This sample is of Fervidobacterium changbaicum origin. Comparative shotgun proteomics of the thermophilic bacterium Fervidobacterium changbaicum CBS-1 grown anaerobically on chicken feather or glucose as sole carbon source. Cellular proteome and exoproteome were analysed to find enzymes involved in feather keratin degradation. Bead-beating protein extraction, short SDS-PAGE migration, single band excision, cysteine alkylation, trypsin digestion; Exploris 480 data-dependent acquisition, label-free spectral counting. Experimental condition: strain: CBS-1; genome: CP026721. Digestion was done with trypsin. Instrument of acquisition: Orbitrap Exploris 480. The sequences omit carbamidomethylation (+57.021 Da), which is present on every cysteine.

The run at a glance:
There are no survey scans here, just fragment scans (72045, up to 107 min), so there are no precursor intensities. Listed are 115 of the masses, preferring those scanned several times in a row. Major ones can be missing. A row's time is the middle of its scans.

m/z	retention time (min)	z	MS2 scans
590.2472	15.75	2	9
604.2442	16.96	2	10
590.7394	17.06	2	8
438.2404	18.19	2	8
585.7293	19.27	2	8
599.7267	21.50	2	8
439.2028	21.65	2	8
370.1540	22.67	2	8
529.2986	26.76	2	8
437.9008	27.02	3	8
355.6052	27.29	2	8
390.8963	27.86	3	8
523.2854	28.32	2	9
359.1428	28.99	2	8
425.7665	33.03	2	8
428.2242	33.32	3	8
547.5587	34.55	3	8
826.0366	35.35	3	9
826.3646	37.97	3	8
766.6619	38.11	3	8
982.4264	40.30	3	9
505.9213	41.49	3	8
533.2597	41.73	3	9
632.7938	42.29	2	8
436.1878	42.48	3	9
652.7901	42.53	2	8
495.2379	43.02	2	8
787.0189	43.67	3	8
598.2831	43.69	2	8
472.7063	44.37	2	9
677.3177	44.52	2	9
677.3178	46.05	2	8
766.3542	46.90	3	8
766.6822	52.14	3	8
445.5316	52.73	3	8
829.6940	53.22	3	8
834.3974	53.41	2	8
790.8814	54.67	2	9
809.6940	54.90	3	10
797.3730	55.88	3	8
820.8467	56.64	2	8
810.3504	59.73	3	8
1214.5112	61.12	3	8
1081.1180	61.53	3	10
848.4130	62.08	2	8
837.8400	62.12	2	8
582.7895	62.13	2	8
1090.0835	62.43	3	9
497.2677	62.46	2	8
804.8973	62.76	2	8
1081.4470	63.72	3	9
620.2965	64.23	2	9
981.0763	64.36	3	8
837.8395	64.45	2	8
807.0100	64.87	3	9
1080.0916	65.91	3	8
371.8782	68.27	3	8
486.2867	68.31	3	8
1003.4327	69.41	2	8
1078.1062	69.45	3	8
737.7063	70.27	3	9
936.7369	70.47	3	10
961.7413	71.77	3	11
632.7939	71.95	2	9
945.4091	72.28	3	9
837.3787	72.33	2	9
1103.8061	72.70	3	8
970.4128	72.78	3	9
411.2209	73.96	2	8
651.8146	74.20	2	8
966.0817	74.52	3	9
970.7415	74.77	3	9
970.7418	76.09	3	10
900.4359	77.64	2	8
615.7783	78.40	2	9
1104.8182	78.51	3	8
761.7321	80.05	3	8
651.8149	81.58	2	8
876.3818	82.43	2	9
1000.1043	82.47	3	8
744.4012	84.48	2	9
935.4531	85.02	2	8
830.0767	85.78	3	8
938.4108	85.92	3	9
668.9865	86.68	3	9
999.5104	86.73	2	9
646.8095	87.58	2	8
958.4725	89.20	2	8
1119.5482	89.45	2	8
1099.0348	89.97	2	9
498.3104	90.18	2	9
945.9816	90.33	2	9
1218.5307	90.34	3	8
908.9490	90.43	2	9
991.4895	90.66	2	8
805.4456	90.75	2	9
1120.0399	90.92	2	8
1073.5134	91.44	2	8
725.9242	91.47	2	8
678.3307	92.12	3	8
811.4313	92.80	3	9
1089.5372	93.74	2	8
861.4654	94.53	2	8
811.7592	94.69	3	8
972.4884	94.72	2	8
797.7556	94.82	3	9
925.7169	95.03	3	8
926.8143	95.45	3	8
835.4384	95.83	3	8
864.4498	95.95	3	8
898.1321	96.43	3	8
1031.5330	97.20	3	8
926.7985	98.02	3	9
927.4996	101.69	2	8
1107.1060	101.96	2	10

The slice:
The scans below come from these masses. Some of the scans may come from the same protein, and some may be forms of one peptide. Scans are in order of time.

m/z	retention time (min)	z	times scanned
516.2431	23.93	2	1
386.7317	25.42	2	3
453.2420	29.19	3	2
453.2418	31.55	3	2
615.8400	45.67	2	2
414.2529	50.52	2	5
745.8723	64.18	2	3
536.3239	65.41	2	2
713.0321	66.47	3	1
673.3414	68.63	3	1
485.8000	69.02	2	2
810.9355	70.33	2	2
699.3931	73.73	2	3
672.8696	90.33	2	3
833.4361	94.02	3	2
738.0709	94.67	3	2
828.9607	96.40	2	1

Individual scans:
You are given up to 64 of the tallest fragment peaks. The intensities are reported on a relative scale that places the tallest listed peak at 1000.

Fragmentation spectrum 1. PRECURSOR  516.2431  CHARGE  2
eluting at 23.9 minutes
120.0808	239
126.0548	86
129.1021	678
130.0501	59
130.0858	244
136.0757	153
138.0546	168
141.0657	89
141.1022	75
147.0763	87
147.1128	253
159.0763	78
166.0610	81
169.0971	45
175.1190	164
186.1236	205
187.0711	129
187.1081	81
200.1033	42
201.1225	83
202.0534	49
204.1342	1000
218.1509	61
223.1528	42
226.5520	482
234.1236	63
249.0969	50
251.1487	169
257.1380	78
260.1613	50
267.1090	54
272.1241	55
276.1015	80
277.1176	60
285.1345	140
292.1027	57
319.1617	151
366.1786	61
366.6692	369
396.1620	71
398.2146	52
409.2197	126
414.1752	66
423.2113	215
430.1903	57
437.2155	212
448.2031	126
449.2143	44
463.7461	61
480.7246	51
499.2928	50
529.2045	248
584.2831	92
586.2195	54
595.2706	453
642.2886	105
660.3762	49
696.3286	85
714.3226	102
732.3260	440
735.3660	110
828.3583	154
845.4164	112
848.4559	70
Plausible peptides:
  ADIHFEDGK | 99%
From: Bifunctional UDP-sugar hydrolase/5'-nucleotidase (CBS1_01430, A0ABX5QQ00)
Assignments:
y1 +K: 147.1128
y2 +G: 204.1342
y3 +D: 319.1617
y4 +E: 448.2031
y5 +F: 595.2706
y6 +H: 732.3260
y6++: 366.6692
y7 +I: 845.4164
y7++: 423.2113
y8++ +D: 480.7246
b2 +AD: 187.0711
b4 +IH: 437.2155
b5 +F: 584.2831
b7 +ED: 828.3583
y1-H2O: 129.1021
y1-NH3: 130.0858
y2-H2O: 186.1236
y2-NH3: 187.1081
y4-H2O: 430.1903
y6-H2O: 714.3226
a2: 159.0763
a4: 409.2197
internal IH: 251.1487
internal HF-CO: 257.1380
internal FE: 277.1176
internal HF: 285.1345
internal DIH: 366.1786
internal HFE: 414.1752
internal HFED: 529.2045
F immonium: 120.0808

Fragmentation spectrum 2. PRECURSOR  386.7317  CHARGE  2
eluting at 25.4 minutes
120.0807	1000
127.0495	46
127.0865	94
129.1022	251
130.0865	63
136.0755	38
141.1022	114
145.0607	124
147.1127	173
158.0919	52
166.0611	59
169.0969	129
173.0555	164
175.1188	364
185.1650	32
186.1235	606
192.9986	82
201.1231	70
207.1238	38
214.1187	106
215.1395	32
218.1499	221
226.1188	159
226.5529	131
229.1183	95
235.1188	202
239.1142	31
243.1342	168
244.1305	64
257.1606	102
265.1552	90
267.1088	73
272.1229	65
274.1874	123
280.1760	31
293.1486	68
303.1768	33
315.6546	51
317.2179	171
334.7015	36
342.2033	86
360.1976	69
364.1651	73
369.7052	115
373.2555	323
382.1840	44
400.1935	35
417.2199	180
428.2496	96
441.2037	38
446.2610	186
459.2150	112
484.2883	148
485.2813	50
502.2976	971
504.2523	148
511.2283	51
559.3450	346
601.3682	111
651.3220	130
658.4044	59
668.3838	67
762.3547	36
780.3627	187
Plausible peptides:
  NVIEVAK | 99%
From: Bifunctional UDP-sugar hydrolase/5'-nucleotidase (CBS1_01430, A0ABX5QQ00)
Assignments:
y1 +K: 147.1127
y2 +A: 218.1499
y3 +V: 317.2179
y4 +E: 446.2610
y5 +I: 559.3450
y5++: 280.1760
b2 +NV: 214.1187
y1-H2O: 129.1022
y1-NH3: 130.0865
y2-NH3: 201.1231
y4-H2O: 428.2496
a2: 186.1235
internal VIE: 342.2033
Probably mixed in: DGVEVVR, 2+, precursor 387.21. Ions: b2 173.0555, y1 175.1188, b3 272.1229, y2 274.1874, y3 373.2555, y4 502.2976, y5 601.3682

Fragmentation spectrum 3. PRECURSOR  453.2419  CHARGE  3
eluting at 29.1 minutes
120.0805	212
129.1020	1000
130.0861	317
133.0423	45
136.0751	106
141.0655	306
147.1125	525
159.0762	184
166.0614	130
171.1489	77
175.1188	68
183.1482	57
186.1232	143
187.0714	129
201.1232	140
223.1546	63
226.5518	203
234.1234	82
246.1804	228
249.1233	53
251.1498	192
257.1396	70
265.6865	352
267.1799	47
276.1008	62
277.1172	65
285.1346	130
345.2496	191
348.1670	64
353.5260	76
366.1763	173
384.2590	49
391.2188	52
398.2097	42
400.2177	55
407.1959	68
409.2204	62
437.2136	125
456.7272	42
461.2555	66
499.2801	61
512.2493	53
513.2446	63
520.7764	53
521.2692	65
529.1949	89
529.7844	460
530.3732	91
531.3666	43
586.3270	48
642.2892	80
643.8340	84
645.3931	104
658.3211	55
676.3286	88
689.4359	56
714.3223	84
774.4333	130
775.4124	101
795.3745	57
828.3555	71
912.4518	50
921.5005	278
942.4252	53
Compared with scan 1, the neutral mass is about 326.23 Da heavier. Shared peaks include scan 1's b2, b4, b7 and y1. Moved by the same mass, divided by the ion's charge: that scan's y3 to 645.3931 (y6 here), y4 to 774.4333 (y7 here), y5 to 921.5005 (y8 here), y6++ to 529.7844 (y9++ here), y7++ to 586.3270 (y10++ here).
Plausible peptides:
  ADIHFEDGKVVK | 99%
From: Bifunctional UDP-sugar hydrolase/5'-nucleotidase (CBS1_01430, A0ABX5QQ00)
Assignments:
y1 +K: 147.1125
y2 +V: 246.1804
y3 +V: 345.2496
y5++ +GK: 265.6865
y6 +D: 645.3931
y7 +E: 774.4333
y8 +F: 921.5005
y8++: 461.2555
y9++ +H: 529.7844
y9+++: 353.5260
y10++ +I: 586.3270
y10+++: 391.2188
y11++ +D: 643.8340
b2 +AD: 187.0714
b4 +IH: 437.2136
b7 +FED: 828.3555
y1-H2O: 129.1020
y1-NH3: 130.0861
y9-H2O++: 520.7764
y9-NH3++: 521.2692
a2: 159.0762
a4: 409.2204
internal GK: 186.1232
internal IH-CO: 223.1546
internal FE-CO: 249.1233
internal IH: 251.1498
internal HF-CO: 257.1396
internal FE: 277.1172
internal HF: 285.1346
internal DIH: 366.1763
internal GKVV: 384.2590
internal DGKV: 400.2177
internal DIHF: 513.2446
F immonium: 120.0805

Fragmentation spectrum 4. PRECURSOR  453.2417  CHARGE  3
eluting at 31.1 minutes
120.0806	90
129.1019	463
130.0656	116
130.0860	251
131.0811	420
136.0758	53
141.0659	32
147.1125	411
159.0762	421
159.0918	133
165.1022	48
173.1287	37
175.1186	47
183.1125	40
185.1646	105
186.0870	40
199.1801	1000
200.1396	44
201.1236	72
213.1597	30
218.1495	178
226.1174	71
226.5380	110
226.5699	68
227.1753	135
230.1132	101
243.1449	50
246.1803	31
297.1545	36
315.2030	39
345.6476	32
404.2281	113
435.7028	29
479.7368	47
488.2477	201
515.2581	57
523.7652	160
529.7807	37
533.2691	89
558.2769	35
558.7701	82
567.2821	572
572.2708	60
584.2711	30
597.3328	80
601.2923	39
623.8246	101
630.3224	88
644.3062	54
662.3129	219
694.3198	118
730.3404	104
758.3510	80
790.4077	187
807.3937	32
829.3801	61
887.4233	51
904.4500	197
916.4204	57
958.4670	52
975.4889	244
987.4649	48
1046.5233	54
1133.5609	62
The same precursor as scan 3, but 2 min later. Shared peaks include scan 3's y1, y2 and y9++.
Plausible peptides:
  ADIHFEDGKVVK | 90%
From: Bifunctional UDP-sugar hydrolase/5'-nucleotidase (CBS1_01430, A0ABX5QQ00)
Assignments:
y1 +K: 147.1125
y2 +V: 246.1803
y3++ +V: 173.1287
y9++: 529.7807
b5: 584.2711
y1-H2O: 129.1019
y1-NH3: 130.0860
a2: 159.0762
F immonium: 120.0806
Probably mixed in: LISAANKEEWAK, 3+, precursor 453.91. Ions: y2 218.1495, b2 227.1753, y3 404.2281, y4 533.2691, y5 662.3129, y6 790.4077, y7 904.4500, y8 975.4889, y9 1046.5233, y10 1133.5609

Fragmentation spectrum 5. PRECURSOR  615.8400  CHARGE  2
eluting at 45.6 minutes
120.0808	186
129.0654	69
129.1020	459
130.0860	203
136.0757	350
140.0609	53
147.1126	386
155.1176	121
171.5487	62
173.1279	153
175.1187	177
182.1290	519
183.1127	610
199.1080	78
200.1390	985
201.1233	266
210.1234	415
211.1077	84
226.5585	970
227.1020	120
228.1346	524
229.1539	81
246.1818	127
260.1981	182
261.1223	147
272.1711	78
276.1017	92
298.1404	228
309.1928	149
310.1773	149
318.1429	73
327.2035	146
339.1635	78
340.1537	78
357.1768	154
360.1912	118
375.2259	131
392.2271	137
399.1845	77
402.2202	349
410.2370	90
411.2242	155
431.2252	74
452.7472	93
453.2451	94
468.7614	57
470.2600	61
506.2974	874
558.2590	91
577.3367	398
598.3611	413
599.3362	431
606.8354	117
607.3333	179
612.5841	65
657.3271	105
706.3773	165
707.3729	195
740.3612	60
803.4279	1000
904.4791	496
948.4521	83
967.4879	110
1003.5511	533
Plausible peptides:
  QVVTPEAPYVK | 99%
From: Bifunctional UDP-sugar hydrolase/5'-nucleotidase (CBS1_01430, A0ABX5QQ00)
Assignments:
y1 +K: 147.1126
y2 +V: 246.1818
y4 +PY: 506.2974
y5 +A: 577.3367
y6 +E: 706.3773
y7 +P: 803.4279
y7++: 402.2202
y8 +T: 904.4791
y8++: 452.7472
y9 +V: 1003.5511
b2 +QV: 228.1346
b3 +V: 327.2035
y1-H2O: 129.1020
y1-NH3: 130.0860
y2-NH3: 229.1539
b2-H2O: 210.1234
b2-NH3: 211.1077
b3-H2O: 309.1928
b3-NH3: 310.1773
b4-H2O: 410.2370
b4-NH3: 411.2242
b7-H2O: 707.3729
b9-H2O: 967.4879
a2: 200.1390
p-H2O++: 606.8354
p-NH3++: 607.3333
internal VT-CO: 173.1279
internal VT-H2O: 183.1127
internal TP: 199.1080
internal VT: 201.1233
internal PE: 227.1020
internal PY: 261.1223
internal PEA: 298.1404
internal PYV: 360.1912
internal PEAPY: 558.2590
internal PEAPYV: 657.3271
Y immonium: 136.0757
y8++ M+1: 453.2451

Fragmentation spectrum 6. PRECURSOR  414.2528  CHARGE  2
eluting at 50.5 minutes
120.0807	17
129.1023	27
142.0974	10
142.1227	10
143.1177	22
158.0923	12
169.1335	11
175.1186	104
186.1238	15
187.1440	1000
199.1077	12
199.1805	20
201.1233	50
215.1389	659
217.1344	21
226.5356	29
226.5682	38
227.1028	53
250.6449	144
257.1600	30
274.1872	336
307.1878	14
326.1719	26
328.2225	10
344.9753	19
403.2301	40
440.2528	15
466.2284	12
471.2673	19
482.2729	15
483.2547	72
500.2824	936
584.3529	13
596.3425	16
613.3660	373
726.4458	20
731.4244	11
Plausible peptides:
  TLIPEVR | 99%
From: Bifunctional UDP-sugar hydrolase/5'-nucleotidase (CBS1_01430, A0ABX5QQ00)
Assignments:
y1 +R: 175.1186
y2 +V: 274.1872
y3 +E: 403.2301
y4 +P: 500.2824
y4++: 250.6449
y5 +I: 613.3660
y5++: 307.1878
y6 +L: 726.4458
b2 +TL: 215.1389
b3 +I: 328.2225
y1-NH3: 158.0923
y2-NH3: 257.1600
y4-H2O: 482.2729
y4-NH3: 483.2547
y5-NH3: 596.3425
a2: 187.1440
internal PE-CO: 199.1077
internal PE: 227.1028
internal PEV: 326.1719

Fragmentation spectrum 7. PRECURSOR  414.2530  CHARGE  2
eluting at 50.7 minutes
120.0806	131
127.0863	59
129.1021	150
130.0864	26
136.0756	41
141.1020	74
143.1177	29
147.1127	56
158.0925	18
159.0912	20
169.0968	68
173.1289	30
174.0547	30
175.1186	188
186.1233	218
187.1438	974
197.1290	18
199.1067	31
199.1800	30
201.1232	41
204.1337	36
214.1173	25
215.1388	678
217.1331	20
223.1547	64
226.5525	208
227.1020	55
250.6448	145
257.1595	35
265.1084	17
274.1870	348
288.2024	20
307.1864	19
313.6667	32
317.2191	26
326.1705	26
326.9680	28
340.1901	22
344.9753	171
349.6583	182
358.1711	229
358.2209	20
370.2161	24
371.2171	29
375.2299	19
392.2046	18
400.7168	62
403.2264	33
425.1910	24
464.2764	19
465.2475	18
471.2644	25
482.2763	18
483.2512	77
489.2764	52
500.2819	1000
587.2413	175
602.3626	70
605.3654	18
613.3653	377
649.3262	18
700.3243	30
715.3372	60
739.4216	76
The same precursor as scan 6 and at about the same time. Shared peaks include that scan's b2, y1, y2, y3, y4, y4++, y5 and y5++.
Plausible peptides:
  TLIPEVR | 98%
From: Bifunctional UDP-sugar hydrolase/5'-nucleotidase (CBS1_01430, A0ABX5QQ00)
Assignments:
y1 +R: 175.1186
y2 +V: 274.1870
y3 +E: 403.2264
y4 +P: 500.2819
y4++: 250.6448
y5 +I: 613.3653
y5++: 307.1864
b2 +TL: 215.1388
y1-NH3: 158.0925
y2-NH3: 257.1595
y4-H2O: 482.2763
y4-NH3: 483.2512
b2-H2O: 197.1290
a2: 187.1438
internal PE-CO: 199.1067
internal PE: 227.1020
internal PEV: 326.1705

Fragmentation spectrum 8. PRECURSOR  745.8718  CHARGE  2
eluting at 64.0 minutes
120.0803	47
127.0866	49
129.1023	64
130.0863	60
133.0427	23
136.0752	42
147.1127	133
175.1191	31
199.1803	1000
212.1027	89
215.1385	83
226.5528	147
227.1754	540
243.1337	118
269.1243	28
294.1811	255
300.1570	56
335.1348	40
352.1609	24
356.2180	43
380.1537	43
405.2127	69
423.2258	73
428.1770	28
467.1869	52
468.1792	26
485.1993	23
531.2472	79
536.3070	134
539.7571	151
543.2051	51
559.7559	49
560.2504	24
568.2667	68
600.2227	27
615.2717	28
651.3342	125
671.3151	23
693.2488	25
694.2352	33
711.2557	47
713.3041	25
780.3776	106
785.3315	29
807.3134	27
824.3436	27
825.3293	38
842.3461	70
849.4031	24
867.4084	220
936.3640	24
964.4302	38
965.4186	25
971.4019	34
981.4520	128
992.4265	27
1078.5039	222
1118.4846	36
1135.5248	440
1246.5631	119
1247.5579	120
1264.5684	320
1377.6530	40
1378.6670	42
Plausible peptides:
  ILEGPNSEDLEFK | 99%
From: Bifunctional UDP-sugar hydrolase/5'-nucleotidase (CBS1_01430, A0ABX5QQ00)
Assignments:
y1 +K: 147.1127
y2 +F: 294.1811
y3 +E: 423.2258
y4 +L: 536.3070
y5 +D: 651.3342
y6 +E: 780.3776
y7 +S: 867.4084
y8 +N: 981.4520
y9 +P: 1078.5039
y9++: 539.7571
y10 +G: 1135.5248
y10++: 568.2667
y11 +E: 1264.5684
y12 +L: 1377.6530
b2 +IL: 227.1754
b3 +E: 356.2180
y1-H2O: 129.1023
y1-NH3: 130.0863
y3-H2O: 405.2127
y7-H2O: 849.4031
y8-NH3: 964.4302
y9-NH3++: 531.2472
y10-NH3++: 559.7559
y11-H2O: 1246.5631
a2: 199.1803
internal PN: 212.1027
internal LE-CO: 215.1385
internal LE: 243.1337
internal GPN: 269.1243
internal LEG: 300.1570
internal PNSE: 428.1770
internal PNSED: 543.2051
F immonium: 120.0803
y11-H2O M+1: 1247.5579
y12 M+1: 1378.6670

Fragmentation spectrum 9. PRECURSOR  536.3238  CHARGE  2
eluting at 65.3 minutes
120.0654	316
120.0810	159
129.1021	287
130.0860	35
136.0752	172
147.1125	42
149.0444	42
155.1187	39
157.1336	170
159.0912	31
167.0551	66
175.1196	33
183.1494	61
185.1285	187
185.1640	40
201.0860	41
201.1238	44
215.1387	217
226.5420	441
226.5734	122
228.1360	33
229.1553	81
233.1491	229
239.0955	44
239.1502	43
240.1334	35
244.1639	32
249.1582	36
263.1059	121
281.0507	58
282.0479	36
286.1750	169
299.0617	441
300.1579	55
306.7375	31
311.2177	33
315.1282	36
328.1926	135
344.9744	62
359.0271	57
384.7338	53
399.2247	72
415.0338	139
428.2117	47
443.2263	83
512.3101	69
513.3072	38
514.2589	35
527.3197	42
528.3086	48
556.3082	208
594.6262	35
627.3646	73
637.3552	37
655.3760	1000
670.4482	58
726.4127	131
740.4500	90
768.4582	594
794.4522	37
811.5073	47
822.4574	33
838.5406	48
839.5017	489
Plausible peptides:
  KQADIVIALT | 99%
From: Bifunctional UDP-sugar hydrolase/5'-nucleotidase (CBS1_01430, A0ABX5QQ00)
Assignments:
y1 +T: 120.0654
y2 +L: 233.1491
b4: 443.2263
b5 +I: 556.3082
b6 +V: 655.3760
b7 +I: 768.4582
b7++: 384.7338
b8 +A: 839.5017
y2-H2O: 215.1387
y3-H2O: 286.1750
b2-H2O: 239.1502
b2-NH3: 240.1334
a8: 811.5073
p-H2O++: 527.3197
internal IA-CO: 157.1336
internal IA: 185.1285
internal QAD: 315.1282
internal ADIV: 399.2247
internal QADI: 428.2117

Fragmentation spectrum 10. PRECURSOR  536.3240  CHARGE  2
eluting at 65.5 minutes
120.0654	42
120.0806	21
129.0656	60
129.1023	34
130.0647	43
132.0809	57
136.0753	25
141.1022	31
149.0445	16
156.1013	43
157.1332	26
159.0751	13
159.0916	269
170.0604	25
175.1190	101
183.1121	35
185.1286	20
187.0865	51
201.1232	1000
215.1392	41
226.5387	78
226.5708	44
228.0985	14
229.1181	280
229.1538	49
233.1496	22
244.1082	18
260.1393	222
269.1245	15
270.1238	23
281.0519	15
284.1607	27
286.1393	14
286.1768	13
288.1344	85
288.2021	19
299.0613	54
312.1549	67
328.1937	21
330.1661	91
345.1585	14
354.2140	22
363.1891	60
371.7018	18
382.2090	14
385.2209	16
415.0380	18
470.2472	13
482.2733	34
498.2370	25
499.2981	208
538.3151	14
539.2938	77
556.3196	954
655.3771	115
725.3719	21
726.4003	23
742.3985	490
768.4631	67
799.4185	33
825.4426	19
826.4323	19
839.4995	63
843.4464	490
Same precursor as scan 9 and at about the same time. Recurring here: that scan's b6, b7, b8, y1 and y2.
Plausible peptides:
  KQADIVIALT | 85%
From: Bifunctional UDP-sugar hydrolase/5'-nucleotidase (CBS1_01430, A0ABX5QQ00)
Assignments:
y1 +T: 120.0654
y2 +L: 233.1496
b3 +KQA: 328.1937
b6 +DIV: 655.3771
b7 +I: 768.4631
b8 +A: 839.4995
y2-H2O: 215.1392
y3-H2O: 286.1768

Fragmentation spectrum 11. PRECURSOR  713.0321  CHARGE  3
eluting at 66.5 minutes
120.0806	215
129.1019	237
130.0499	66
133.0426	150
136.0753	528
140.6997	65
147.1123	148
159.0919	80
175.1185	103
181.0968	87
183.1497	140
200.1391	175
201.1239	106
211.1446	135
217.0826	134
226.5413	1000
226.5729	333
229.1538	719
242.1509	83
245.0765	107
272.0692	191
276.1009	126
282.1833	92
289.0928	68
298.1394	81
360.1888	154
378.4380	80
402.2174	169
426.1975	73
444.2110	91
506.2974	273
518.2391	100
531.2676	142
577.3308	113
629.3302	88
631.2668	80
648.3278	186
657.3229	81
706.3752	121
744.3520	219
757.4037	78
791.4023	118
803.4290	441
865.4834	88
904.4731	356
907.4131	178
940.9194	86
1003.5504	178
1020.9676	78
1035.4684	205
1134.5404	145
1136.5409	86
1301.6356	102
Relative to scan 5, the neutral mass is about 906.41 Da heavier. Recurring here: that scan's y1, y4, y5, y6, y7, y7++, y8 and y9. Moved by the same mass: scan 5's b2 to 1134.5404 (b10 here).
Plausible peptides:
  DESGKNIYQVVTPEAPYVK | 99%
From: Bifunctional UDP-sugar hydrolase/5'-nucleotidase (CBS1_01430, A0ABX5QQ00)
Assignments:
y1 +K: 147.1123
y4 +PYV: 506.2974
y5 +A: 577.3308
y6 +E: 706.3752
y7 +P: 803.4290
y7++: 402.2174
y8 +T: 904.4731
y9 +V: 1003.5504
b2 +DE: 245.0765
b6: 631.2668
b7 +I: 744.3520
b8 +Y: 907.4131
b9 +Q: 1035.4684
b9++: 518.2391
b10 +V: 1134.5404
y1-H2O: 129.1019
y2-NH3: 229.1538
a2: 217.0826
internal VT: 201.1239
internal PEA: 298.1394
internal PYV: 360.1888
internal PEAPYV: 657.3229
Y immonium: 136.0753

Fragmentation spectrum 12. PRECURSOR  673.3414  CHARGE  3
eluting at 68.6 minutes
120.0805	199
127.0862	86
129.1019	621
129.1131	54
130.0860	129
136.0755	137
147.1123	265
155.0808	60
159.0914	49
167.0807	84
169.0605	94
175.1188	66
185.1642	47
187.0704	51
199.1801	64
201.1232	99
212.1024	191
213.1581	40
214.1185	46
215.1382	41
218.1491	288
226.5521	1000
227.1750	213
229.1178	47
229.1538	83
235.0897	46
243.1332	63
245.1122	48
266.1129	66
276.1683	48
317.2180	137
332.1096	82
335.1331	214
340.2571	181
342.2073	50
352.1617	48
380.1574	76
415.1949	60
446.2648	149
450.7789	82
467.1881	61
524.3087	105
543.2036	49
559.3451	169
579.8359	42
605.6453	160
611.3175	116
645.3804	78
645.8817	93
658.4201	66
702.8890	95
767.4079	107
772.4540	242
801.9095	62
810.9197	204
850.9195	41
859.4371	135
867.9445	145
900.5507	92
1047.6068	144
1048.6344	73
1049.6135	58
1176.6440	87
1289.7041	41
Relative to scan 2, this peptide measures about 1245.55 Da heavier. Recurring here: that scan's y1, y2, y3, y4 and y5.
Plausible peptides:
  EGPNSEDLEFKNVIEVAK | 99%
From: Bifunctional UDP-sugar hydrolase/5'-nucleotidase (CBS1_01430, A0ABX5QQ00)
Assignments:
y1 +K: 147.1123
y2 +A: 218.1491
y3 +V: 317.2180
y4 +E: 446.2648
y5 +I: 559.3451
y6 +V: 658.4201
y7 +N: 772.4540
y8 +K: 900.5507
y8++: 450.7789
y9 +F: 1047.6068
y9++: 524.3087
y10 +E: 1176.6440
y11++ +L: 645.3804
y12++ +D: 702.8890
y13++ +E: 767.4079
y14++ +S: 810.9197
y15++ +N: 867.9445
y16+++ +P: 611.3175
b2 +EG: 187.0704
y1-H2O: 129.1019
y1-NH3: 130.0860
y2-NH3: 201.1232
y10-H2O++: 579.8359
y14-H2O++: 801.9095
y15-NH3++: 859.4371
b2-H2O: 169.0605
b3-H2O: 266.1129
b4-H2O: 380.1574
b5-H2O: 467.1881
internal GP-CO: 127.0862
internal GP: 155.0808
internal VI-CO: 185.1642
internal PN: 212.1024
internal VI: 213.1581
internal NV: 214.1185
internal LE-CO: 215.1382
internal DL: 229.1178
internal LE: 243.1332
internal FK: 276.1683
internal SED: 332.1096
internal PNSED: 543.2036
F immonium: 120.0805
y11++ M+1: 645.8817

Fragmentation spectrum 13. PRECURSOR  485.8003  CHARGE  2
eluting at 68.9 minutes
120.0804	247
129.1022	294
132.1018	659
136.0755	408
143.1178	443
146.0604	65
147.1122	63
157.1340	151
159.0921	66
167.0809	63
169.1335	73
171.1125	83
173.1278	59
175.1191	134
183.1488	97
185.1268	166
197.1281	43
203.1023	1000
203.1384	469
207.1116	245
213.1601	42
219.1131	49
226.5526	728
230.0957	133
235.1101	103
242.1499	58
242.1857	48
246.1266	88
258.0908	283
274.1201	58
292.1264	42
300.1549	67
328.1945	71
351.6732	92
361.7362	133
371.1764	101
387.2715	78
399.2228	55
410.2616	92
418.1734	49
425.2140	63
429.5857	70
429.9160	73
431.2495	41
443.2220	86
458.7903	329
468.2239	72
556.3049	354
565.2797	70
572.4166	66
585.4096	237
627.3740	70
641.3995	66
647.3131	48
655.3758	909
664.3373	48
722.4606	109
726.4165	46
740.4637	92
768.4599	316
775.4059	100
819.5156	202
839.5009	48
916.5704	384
Compared with scan 9, this peptide measures about 101.05 Da lighter. The peaks in common include that scan's b4, b5, b6, b7 and b8. Moved by the same mass: that scan's y2 to 132.1018 (y1 here).
Plausible peptides:
  KQADIVIAL | 99%
From: Bifunctional UDP-sugar hydrolase/5'-nucleotidase (CBS1_01430, A0ABX5QQ00)
Assignments:
y1 +L: 132.1018
y2 +A: 203.1384
b3 +KQA: 328.1945
b4 +D: 443.2220
b5 +I: 556.3049
b6 +V: 655.3758
b7 +I: 768.4599
b8 +A: 839.5009
y2-H2O: 185.1268
b4-H2O: 425.2140
a7: 740.4637
internal ADI: 300.1549
internal ADIV: 399.2228

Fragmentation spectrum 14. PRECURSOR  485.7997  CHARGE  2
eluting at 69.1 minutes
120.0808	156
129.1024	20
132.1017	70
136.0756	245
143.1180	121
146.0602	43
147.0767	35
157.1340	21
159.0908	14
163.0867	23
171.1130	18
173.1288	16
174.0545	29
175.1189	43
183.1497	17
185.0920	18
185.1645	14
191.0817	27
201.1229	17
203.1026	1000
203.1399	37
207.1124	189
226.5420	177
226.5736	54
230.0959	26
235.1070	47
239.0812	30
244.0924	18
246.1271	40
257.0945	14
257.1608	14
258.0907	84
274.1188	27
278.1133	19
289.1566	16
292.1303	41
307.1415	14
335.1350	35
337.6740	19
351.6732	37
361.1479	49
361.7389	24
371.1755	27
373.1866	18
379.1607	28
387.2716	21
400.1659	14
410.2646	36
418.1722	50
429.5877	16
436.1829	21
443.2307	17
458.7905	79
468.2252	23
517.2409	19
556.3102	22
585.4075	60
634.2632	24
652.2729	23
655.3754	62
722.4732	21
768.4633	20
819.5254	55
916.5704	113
Same precursor as scan 13 and at about the same time. The peaks in common include scan 13's b4, b5, b6, b7, y1 and y2.
Plausible peptides:
  KQADIVIAL | 85%
From: Bifunctional UDP-sugar hydrolase/5'-nucleotidase (CBS1_01430, A0ABX5QQ00)
Assignments:
y1 +L: 132.1017
y2 +A: 203.1399
b2 +KQ: 257.1608
b4 +AD: 443.2307
b5 +I: 556.3102
b6 +V: 655.3754
b7 +I: 768.4633

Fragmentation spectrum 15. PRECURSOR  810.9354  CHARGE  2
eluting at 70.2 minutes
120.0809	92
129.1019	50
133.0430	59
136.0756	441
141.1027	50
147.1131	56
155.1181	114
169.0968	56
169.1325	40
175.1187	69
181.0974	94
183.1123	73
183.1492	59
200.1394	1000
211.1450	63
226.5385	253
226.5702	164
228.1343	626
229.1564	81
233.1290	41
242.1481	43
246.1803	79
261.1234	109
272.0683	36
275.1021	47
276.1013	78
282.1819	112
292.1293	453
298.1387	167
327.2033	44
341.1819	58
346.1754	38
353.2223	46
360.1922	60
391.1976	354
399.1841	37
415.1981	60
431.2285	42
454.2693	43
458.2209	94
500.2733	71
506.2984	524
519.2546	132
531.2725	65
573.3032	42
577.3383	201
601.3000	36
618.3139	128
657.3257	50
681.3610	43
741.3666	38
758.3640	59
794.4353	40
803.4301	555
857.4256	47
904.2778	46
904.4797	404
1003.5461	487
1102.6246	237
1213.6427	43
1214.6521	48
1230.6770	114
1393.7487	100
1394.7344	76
Relative to scan 5, this peptide measures about 390.19 Da heavier. The peaks in common include that scan's y1, y2, y4, y5, y7, y8 and y9.
Plausible peptides:
  NIYQVVTPEAPYVK | 99%
From: Bifunctional UDP-sugar hydrolase/5'-nucleotidase (CBS1_01430, A0ABX5QQ00)
Assignments:
y1 +K: 147.1131
y2 +V: 246.1803
y4 +PY: 506.2984
y5 +A: 577.3383
y7 +PE: 803.4301
y8 +T: 904.4797
y9 +V: 1003.5461
y10 +V: 1102.6246
y11 +Q: 1230.6770
y12 +Y: 1393.7487
b2 +NI: 228.1343
b3 +Y: 391.1976
b4 +Q: 519.2546
y1-H2O: 129.1019
y2-NH3: 229.1564
y11-NH3: 1213.6427
b5-NH3: 601.3000
a2: 200.1394
internal AP-CO: 141.1027
internal AP: 169.0968
internal PY-CO: 233.1290
internal PY: 261.1234
internal YQ: 292.1293
internal PEA: 298.1387
internal QVV: 327.2033
internal PYV: 360.1922
internal APYV: 431.2285
internal PEAPYV: 657.3257
Y immonium: 136.0756
y11-NH3 M+1: 1214.6521

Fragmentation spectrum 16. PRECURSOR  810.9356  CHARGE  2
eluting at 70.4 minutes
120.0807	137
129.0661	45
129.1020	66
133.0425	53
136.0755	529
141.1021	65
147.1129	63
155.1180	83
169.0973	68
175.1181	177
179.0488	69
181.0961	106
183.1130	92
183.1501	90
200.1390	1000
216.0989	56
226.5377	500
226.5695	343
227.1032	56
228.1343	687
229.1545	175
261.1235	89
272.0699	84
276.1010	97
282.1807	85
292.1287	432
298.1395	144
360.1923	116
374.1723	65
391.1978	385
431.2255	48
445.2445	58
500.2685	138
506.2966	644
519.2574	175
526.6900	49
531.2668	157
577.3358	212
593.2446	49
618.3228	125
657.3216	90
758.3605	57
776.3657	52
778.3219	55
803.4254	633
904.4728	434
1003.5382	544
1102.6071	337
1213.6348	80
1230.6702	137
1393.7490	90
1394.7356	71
Same precursor as scan 15 and at about the same time. The peaks in common include scan 15's y4, y5, y7, y8, y9, y10, y11 and y12.
Plausible peptides:
  NIYQVVTPEAPYVK | 99%
From: Bifunctional UDP-sugar hydrolase/5'-nucleotidase (CBS1_01430, A0ABX5QQ00)
Assignments:
y1 +K: 147.1129
y4 +PYV: 506.2966
y5 +A: 577.3358
y7 +PE: 803.4254
y8 +T: 904.4728
y9 +V: 1003.5382
y10 +V: 1102.6071
y11 +Q: 1230.6702
y12 +Y: 1393.7490
b2 +NI: 228.1343
b3 +Y: 391.1978
b4 +Q: 519.2574
b5 +V: 618.3228
y1-H2O: 129.1020
y2-NH3: 229.1545
y11-NH3: 1213.6348
b3-NH3: 374.1723
a2: 200.1390
internal AP-CO: 141.1021
internal AP: 169.0973
internal PE: 227.1032
internal PY: 261.1235
internal YQ: 292.1287
internal PEA: 298.1395
internal PYV: 360.1923
internal APYV: 431.2255
internal PEAPYV: 657.3216
Y immonium: 136.0755

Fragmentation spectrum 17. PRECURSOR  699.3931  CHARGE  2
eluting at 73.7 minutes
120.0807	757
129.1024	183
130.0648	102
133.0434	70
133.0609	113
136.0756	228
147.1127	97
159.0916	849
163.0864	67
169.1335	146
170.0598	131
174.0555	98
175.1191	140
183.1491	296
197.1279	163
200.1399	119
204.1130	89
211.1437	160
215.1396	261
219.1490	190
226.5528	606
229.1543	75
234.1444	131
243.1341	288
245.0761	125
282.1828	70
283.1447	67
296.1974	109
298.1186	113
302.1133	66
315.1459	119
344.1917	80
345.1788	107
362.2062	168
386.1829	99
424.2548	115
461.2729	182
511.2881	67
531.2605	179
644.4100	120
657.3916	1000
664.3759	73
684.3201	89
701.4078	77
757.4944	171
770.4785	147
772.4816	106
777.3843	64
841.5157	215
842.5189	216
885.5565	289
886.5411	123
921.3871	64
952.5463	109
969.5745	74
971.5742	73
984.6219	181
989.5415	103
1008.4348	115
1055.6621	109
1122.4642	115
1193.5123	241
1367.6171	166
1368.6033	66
Plausible peptides:
  IEWQAIPVVQSK | 99%
From: Bifunctional UDP-sugar hydrolase/5'-nucleotidase (CBS1_01430, A0ABX5QQ00)
Assignments:
y1 +K: 147.1127
y2 +S: 234.1444
y3 +Q: 362.2062
y4 +V: 461.2729
y6 +PV: 657.3916
y7 +I: 770.4785
y8 +A: 841.5157
y9 +Q: 969.5745
b2 +IE: 243.1341
y1-H2O: 129.1024
y3-H2O: 344.1917
y3-NH3: 345.1788
y9-NH3: 952.5463
a2: 215.1396
internal AIP: 282.1828
internal PVV: 296.1974
internal WQA: 386.1829
internal PVVQ: 424.2548
internal PVVQS: 511.2881
W immonium: 159.0916
y8 M+1: 842.5189

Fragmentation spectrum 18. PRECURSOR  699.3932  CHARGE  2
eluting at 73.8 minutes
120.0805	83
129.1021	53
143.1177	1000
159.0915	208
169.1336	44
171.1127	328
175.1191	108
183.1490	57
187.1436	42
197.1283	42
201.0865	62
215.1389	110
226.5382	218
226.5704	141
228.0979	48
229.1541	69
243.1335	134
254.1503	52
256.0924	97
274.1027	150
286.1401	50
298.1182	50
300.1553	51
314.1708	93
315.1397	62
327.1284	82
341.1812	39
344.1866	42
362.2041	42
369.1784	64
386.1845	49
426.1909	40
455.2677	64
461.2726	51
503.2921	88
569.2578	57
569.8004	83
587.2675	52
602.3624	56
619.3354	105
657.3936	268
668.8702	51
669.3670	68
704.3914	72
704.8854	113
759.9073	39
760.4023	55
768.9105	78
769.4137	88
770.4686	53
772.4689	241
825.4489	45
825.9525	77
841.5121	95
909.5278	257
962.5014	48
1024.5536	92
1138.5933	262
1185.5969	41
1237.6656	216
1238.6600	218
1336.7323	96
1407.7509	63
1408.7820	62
The same precursor as scan 17 and at about the same time. Recurring here: that scan's b2, y3, y4, y6, y7 and y8.
Plausible peptides:
  IEWQAIPVVQSK | 90%
From: Bifunctional UDP-sugar hydrolase/5'-nucleotidase (CBS1_01430, A0ABX5QQ00)
Assignments:
y3 +QSK: 362.2041
y4 +V: 461.2726
y6 +PV: 657.3936
y7 +I: 770.4686
y8 +A: 841.5121
b2 +IE: 243.1335
y1-H2O: 129.1021
a2: 215.1389
W immonium: 159.0915
Probably mixed in: AVDGTIEAVVNDHGLVQVTR, 3+, precursor 698.37. Ions: b2 171.1127, y1 175.1191, b3 286.1401, y4 503.2921, y5 602.3624, y7 772.4689, y8 909.5278, y9 1024.5536, y10 1138.5933, y11 1237.6656, y12 1336.7323

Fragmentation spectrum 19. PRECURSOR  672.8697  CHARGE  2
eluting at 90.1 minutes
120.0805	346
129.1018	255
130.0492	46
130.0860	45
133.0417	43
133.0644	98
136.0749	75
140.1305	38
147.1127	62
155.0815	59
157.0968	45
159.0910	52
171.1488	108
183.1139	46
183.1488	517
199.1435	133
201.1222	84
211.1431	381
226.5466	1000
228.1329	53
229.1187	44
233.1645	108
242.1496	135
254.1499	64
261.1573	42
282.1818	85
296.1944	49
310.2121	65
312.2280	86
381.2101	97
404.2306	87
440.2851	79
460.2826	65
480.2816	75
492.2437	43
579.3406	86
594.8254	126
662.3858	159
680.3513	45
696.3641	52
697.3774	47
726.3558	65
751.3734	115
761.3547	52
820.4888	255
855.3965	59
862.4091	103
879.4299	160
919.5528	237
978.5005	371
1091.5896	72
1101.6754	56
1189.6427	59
Plausible peptides:
  GVPIVQAFEWAK | 99%
From: Bifunctional UDP-sugar hydrolase/5'-nucleotidase (CBS1_01430, A0ABX5QQ00)
Assignments:
y1 +K: 147.1127
y3 +WA: 404.2306
y5 +FE: 680.3513
y6 +A: 751.3734
y7 +Q: 879.4299
y8 +V: 978.5005
y9 +I: 1091.5896
y10++ +P: 594.8254
b2 +GV: 157.0968
b3 +P: 254.1499
y1-NH3: 130.0860
y2-NH3: 201.1222
y7-NH3: 862.4091
a2: 129.1018
internal VPI: 310.2121
F immonium: 120.0805
W immonium: 159.0910

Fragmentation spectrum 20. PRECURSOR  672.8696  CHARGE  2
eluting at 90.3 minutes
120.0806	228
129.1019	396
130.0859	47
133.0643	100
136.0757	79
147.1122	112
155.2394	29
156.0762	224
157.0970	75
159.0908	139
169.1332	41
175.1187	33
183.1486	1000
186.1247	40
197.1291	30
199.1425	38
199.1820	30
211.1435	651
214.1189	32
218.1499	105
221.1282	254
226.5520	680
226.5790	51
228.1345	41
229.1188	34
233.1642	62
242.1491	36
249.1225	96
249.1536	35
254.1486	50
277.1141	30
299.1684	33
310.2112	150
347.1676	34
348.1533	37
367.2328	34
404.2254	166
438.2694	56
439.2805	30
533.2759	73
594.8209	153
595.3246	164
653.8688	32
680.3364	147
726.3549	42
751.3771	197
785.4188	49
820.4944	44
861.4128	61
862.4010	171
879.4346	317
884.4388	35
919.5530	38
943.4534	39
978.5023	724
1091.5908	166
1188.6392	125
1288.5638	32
Same precursor as scan 19 and at about the same time. The peaks in common include scan 19's y1, y3, y5, y6, y7, y8, y9 and y10++.
Plausible peptides:
  GVPIVQAFEWAK | 99%
From: Bifunctional UDP-sugar hydrolase/5'-nucleotidase (CBS1_01430, A0ABX5QQ00)
Assignments:
y1 +K: 147.1122
y2 +A: 218.1499
y3 +W: 404.2254
y4 +E: 533.2759
y5 +F: 680.3364
y6 +A: 751.3771
y7 +Q: 879.4346
y8 +V: 978.5023
y9 +I: 1091.5908
y10 +P: 1188.6392
y10++: 594.8209
b2 +GV: 157.0970
b3 +P: 254.1486
b4 +I: 367.2328
y1-NH3: 130.0859
y7-H2O: 861.4128
y7-NH3: 862.4010
a2: 129.1019
internal VP-CO: 169.1332
internal PI-CO: 183.1486
internal VP: 197.1291
internal PI: 211.1435
internal VQ: 228.1345
internal VQA: 299.1684
internal VPI: 310.2112
internal AFE: 348.1533
internal PIVQ: 438.2694
F immonium: 120.0806
W immonium: 159.0908
y10++ M+1: 595.3246

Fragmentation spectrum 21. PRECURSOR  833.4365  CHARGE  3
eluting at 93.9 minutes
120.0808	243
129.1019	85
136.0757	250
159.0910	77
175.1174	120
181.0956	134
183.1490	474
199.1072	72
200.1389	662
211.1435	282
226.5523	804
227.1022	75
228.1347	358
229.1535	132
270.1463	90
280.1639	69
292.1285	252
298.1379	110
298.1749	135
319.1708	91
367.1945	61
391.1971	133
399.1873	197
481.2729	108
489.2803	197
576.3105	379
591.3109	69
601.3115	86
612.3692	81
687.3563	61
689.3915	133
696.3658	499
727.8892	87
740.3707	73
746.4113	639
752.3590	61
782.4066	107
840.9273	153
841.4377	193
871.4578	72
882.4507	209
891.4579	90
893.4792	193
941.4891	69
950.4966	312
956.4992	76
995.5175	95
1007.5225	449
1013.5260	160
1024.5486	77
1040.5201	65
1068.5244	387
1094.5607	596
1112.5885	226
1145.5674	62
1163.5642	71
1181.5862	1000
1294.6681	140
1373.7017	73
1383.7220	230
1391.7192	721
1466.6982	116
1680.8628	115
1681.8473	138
Compared with scan 16, this peptide measures about 877.43 Da heavier. Recurring here: that scan's b2 and b3. Shifted by that mass: that scan's y1 to 1024.5486 (y8 here), y4 to 1383.7220 (y11 here), y7 to 1680.8628 (y14 here).
Plausible peptides:
  NIYQVVTPEAPYVKNPLDYFK | 90%
From: Bifunctional UDP-sugar hydrolase/5'-nucleotidase (CBS1_01430, A0ABX5QQ00)
Assignments:
y6: 782.4066
y8 +KN: 1024.5486
y11 +PYV: 1383.7220
y12++ +A: 727.8892
y14 +PE: 1680.8628
y14++: 840.9273
y15++ +T: 891.4579
b2 +NI: 228.1347
b3 +Y: 391.1971
y1-H2O: 129.1019
y8-NH3: 1007.5225
y15-H2O++: 882.4507
b19-NH3++: 1094.5607
a2: 200.1389
internal VTP-H2O: 280.1639
internal PEA: 298.1379
internal VTP: 298.1749
internal TPEA: 399.1873
F immonium: 120.0808
Y immonium: 136.0757

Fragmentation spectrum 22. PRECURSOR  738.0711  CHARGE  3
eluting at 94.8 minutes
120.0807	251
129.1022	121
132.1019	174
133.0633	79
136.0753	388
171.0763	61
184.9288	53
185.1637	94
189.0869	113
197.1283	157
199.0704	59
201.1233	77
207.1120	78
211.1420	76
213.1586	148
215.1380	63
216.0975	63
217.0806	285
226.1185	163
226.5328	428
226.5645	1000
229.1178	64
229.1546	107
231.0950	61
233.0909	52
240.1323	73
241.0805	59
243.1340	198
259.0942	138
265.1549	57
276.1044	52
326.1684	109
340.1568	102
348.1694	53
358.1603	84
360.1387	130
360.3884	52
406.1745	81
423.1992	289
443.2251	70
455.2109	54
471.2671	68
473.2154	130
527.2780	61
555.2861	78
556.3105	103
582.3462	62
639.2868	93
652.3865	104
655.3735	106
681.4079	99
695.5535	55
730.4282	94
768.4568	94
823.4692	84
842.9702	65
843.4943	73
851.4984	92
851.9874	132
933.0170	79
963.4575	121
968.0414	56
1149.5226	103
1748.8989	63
Compared with scan 9, this peptide measures about 1140.56 Da heavier. Recurring here: scan 9's b4, b5, b6 and b7.
Plausible peptides:
  KQADIVIALTHLGVGQGYSEL | 90%
From: Bifunctional UDP-sugar hydrolase/5'-nucleotidase (CBS1_01430, A0ABX5QQ00)
Assignments:
y1 +L: 132.1019
b4: 443.2251
b5 +I: 556.3105
b6 +V: 655.3735
b7 +I: 768.4568
b12++: 652.3865
b14++ +GV: 730.4282
b17++ +GQG: 851.4984
b18++ +Y: 933.0170
y2-H2O: 243.1340
b2-NH3: 240.1323
b2-H2O++: 120.0807
b17-NH3++: 842.9702
internal GQGY: 406.1745
Y immonium: 136.0753

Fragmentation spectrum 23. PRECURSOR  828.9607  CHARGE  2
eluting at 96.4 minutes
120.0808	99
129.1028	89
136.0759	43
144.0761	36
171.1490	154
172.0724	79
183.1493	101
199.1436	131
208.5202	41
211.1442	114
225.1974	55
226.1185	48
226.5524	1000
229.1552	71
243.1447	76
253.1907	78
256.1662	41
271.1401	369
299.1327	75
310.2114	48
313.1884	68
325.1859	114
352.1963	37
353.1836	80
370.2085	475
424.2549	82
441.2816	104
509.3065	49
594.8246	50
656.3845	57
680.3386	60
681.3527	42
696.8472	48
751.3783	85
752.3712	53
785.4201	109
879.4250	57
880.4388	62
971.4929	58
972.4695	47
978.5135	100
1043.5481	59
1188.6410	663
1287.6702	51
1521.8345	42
Relative to scan 19, this peptide measures about 312.18 Da heavier. The peaks in common include scan 19's y5, y6, y7, y8 and y10++.
Plausible peptides:
  VVNGVPIVQAFEWAK | 99%
From: Bifunctional UDP-sugar hydrolase/5'-nucleotidase (CBS1_01430, A0ABX5QQ00)
Assignments:
y5: 680.3386
y6 +A: 751.3783
y7 +Q: 879.4250
y8 +V: 978.5135
y10 +PI: 1188.6410
y10++: 594.8246
b2 +VV: 199.1436
b3 +N: 313.1884
b4 +G: 370.2085
y1-H2O: 129.1028
b4-H2O: 352.1963
b4-NH3: 353.1836
a2: 171.1490
internal VNG: 271.1401
internal VPI: 310.2114
internal PIVQA: 509.3065
F immonium: 120.0808

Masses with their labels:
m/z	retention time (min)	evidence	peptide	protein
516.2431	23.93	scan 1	ADIHFEDGK	Bifunctional UDP-sugar hydrolase/5'-nucleotidase (A0ABX5QQ00)
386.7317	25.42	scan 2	NVIEVAK	Bifunctional UDP-sugar hydrolase/5'-nucleotidase (A0ABX5QQ00)
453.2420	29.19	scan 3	ADIHFEDGKVVK	Bifunctional UDP-sugar hydrolase/5'-nucleotidase (A0ABX5QQ00)
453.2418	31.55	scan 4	ADIHFEDGKVVK	Bifunctional UDP-sugar hydrolase/5'-nucleotidase (A0ABX5QQ00)
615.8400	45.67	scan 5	QVVTPEAPYVK	Bifunctional UDP-sugar hydrolase/5'-nucleotidase (A0ABX5QQ00)
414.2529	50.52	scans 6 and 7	TLIPEVR	Bifunctional UDP-sugar hydrolase/5'-nucleotidase (A0ABX5QQ00)
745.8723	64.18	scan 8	ILEGPNSEDLEFK	Bifunctional UDP-sugar hydrolase/5'-nucleotidase (A0ABX5QQ00)
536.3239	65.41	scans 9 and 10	KQADIVIALT	Bifunctional UDP-sugar hydrolase/5'-nucleotidase (A0ABX5QQ00)
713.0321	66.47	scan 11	DESGKNIYQVVTPEAPYVK	Bifunctional UDP-sugar hydrolase/5'-nucleotidase (A0ABX5QQ00)
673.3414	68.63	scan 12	EGPNSEDLEFKNVIEVAK	Bifunctional UDP-sugar hydrolase/5'-nucleotidase (A0ABX5QQ00)
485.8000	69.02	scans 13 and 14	KQADIVIAL	Bifunctional UDP-sugar hydrolase/5'-nucleotidase (A0ABX5QQ00)
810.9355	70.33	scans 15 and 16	NIYQVVTPEAPYVK	Bifunctional UDP-sugar hydrolase/5'-nucleotidase (A0ABX5QQ00)
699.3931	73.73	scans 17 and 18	IEWQAIPVVQSK	Bifunctional UDP-sugar hydrolase/5'-nucleotidase (A0ABX5QQ00)
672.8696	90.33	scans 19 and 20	GVPIVQAFEWAK	Bifunctional UDP-sugar hydrolase/5'-nucleotidase (A0ABX5QQ00)
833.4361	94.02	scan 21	NIYQVVTPEAPYVKNPLDYFK	Bifunctional UDP-sugar hydrolase/5'-nucleotidase (A0ABX5QQ00)
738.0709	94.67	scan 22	KQADIVIALTHLGVGQGYSEL	Bifunctional UDP-sugar hydrolase/5'-nucleotidase (A0ABX5QQ00)
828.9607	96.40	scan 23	VVNGVPIVQAFEWAK	Bifunctional UDP-sugar hydrolase/5'-nucleotidase (A0ABX5QQ00)

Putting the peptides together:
- Scans 1, 2, 3, 4, 5, 6, 7, 8, 9, 10, 11, 12, 13, 14, 15, 16, 17, 18, 19, 20, 21, 22 and 23: 16 peptides of Bifunctional UDP-sugar hydrolase/5'-nucleotidase (CBS1_01430, A0ABX5QQ00). These scans cover residues 162-209, 240-254, 259-282 and 287-312 of its 508 residues.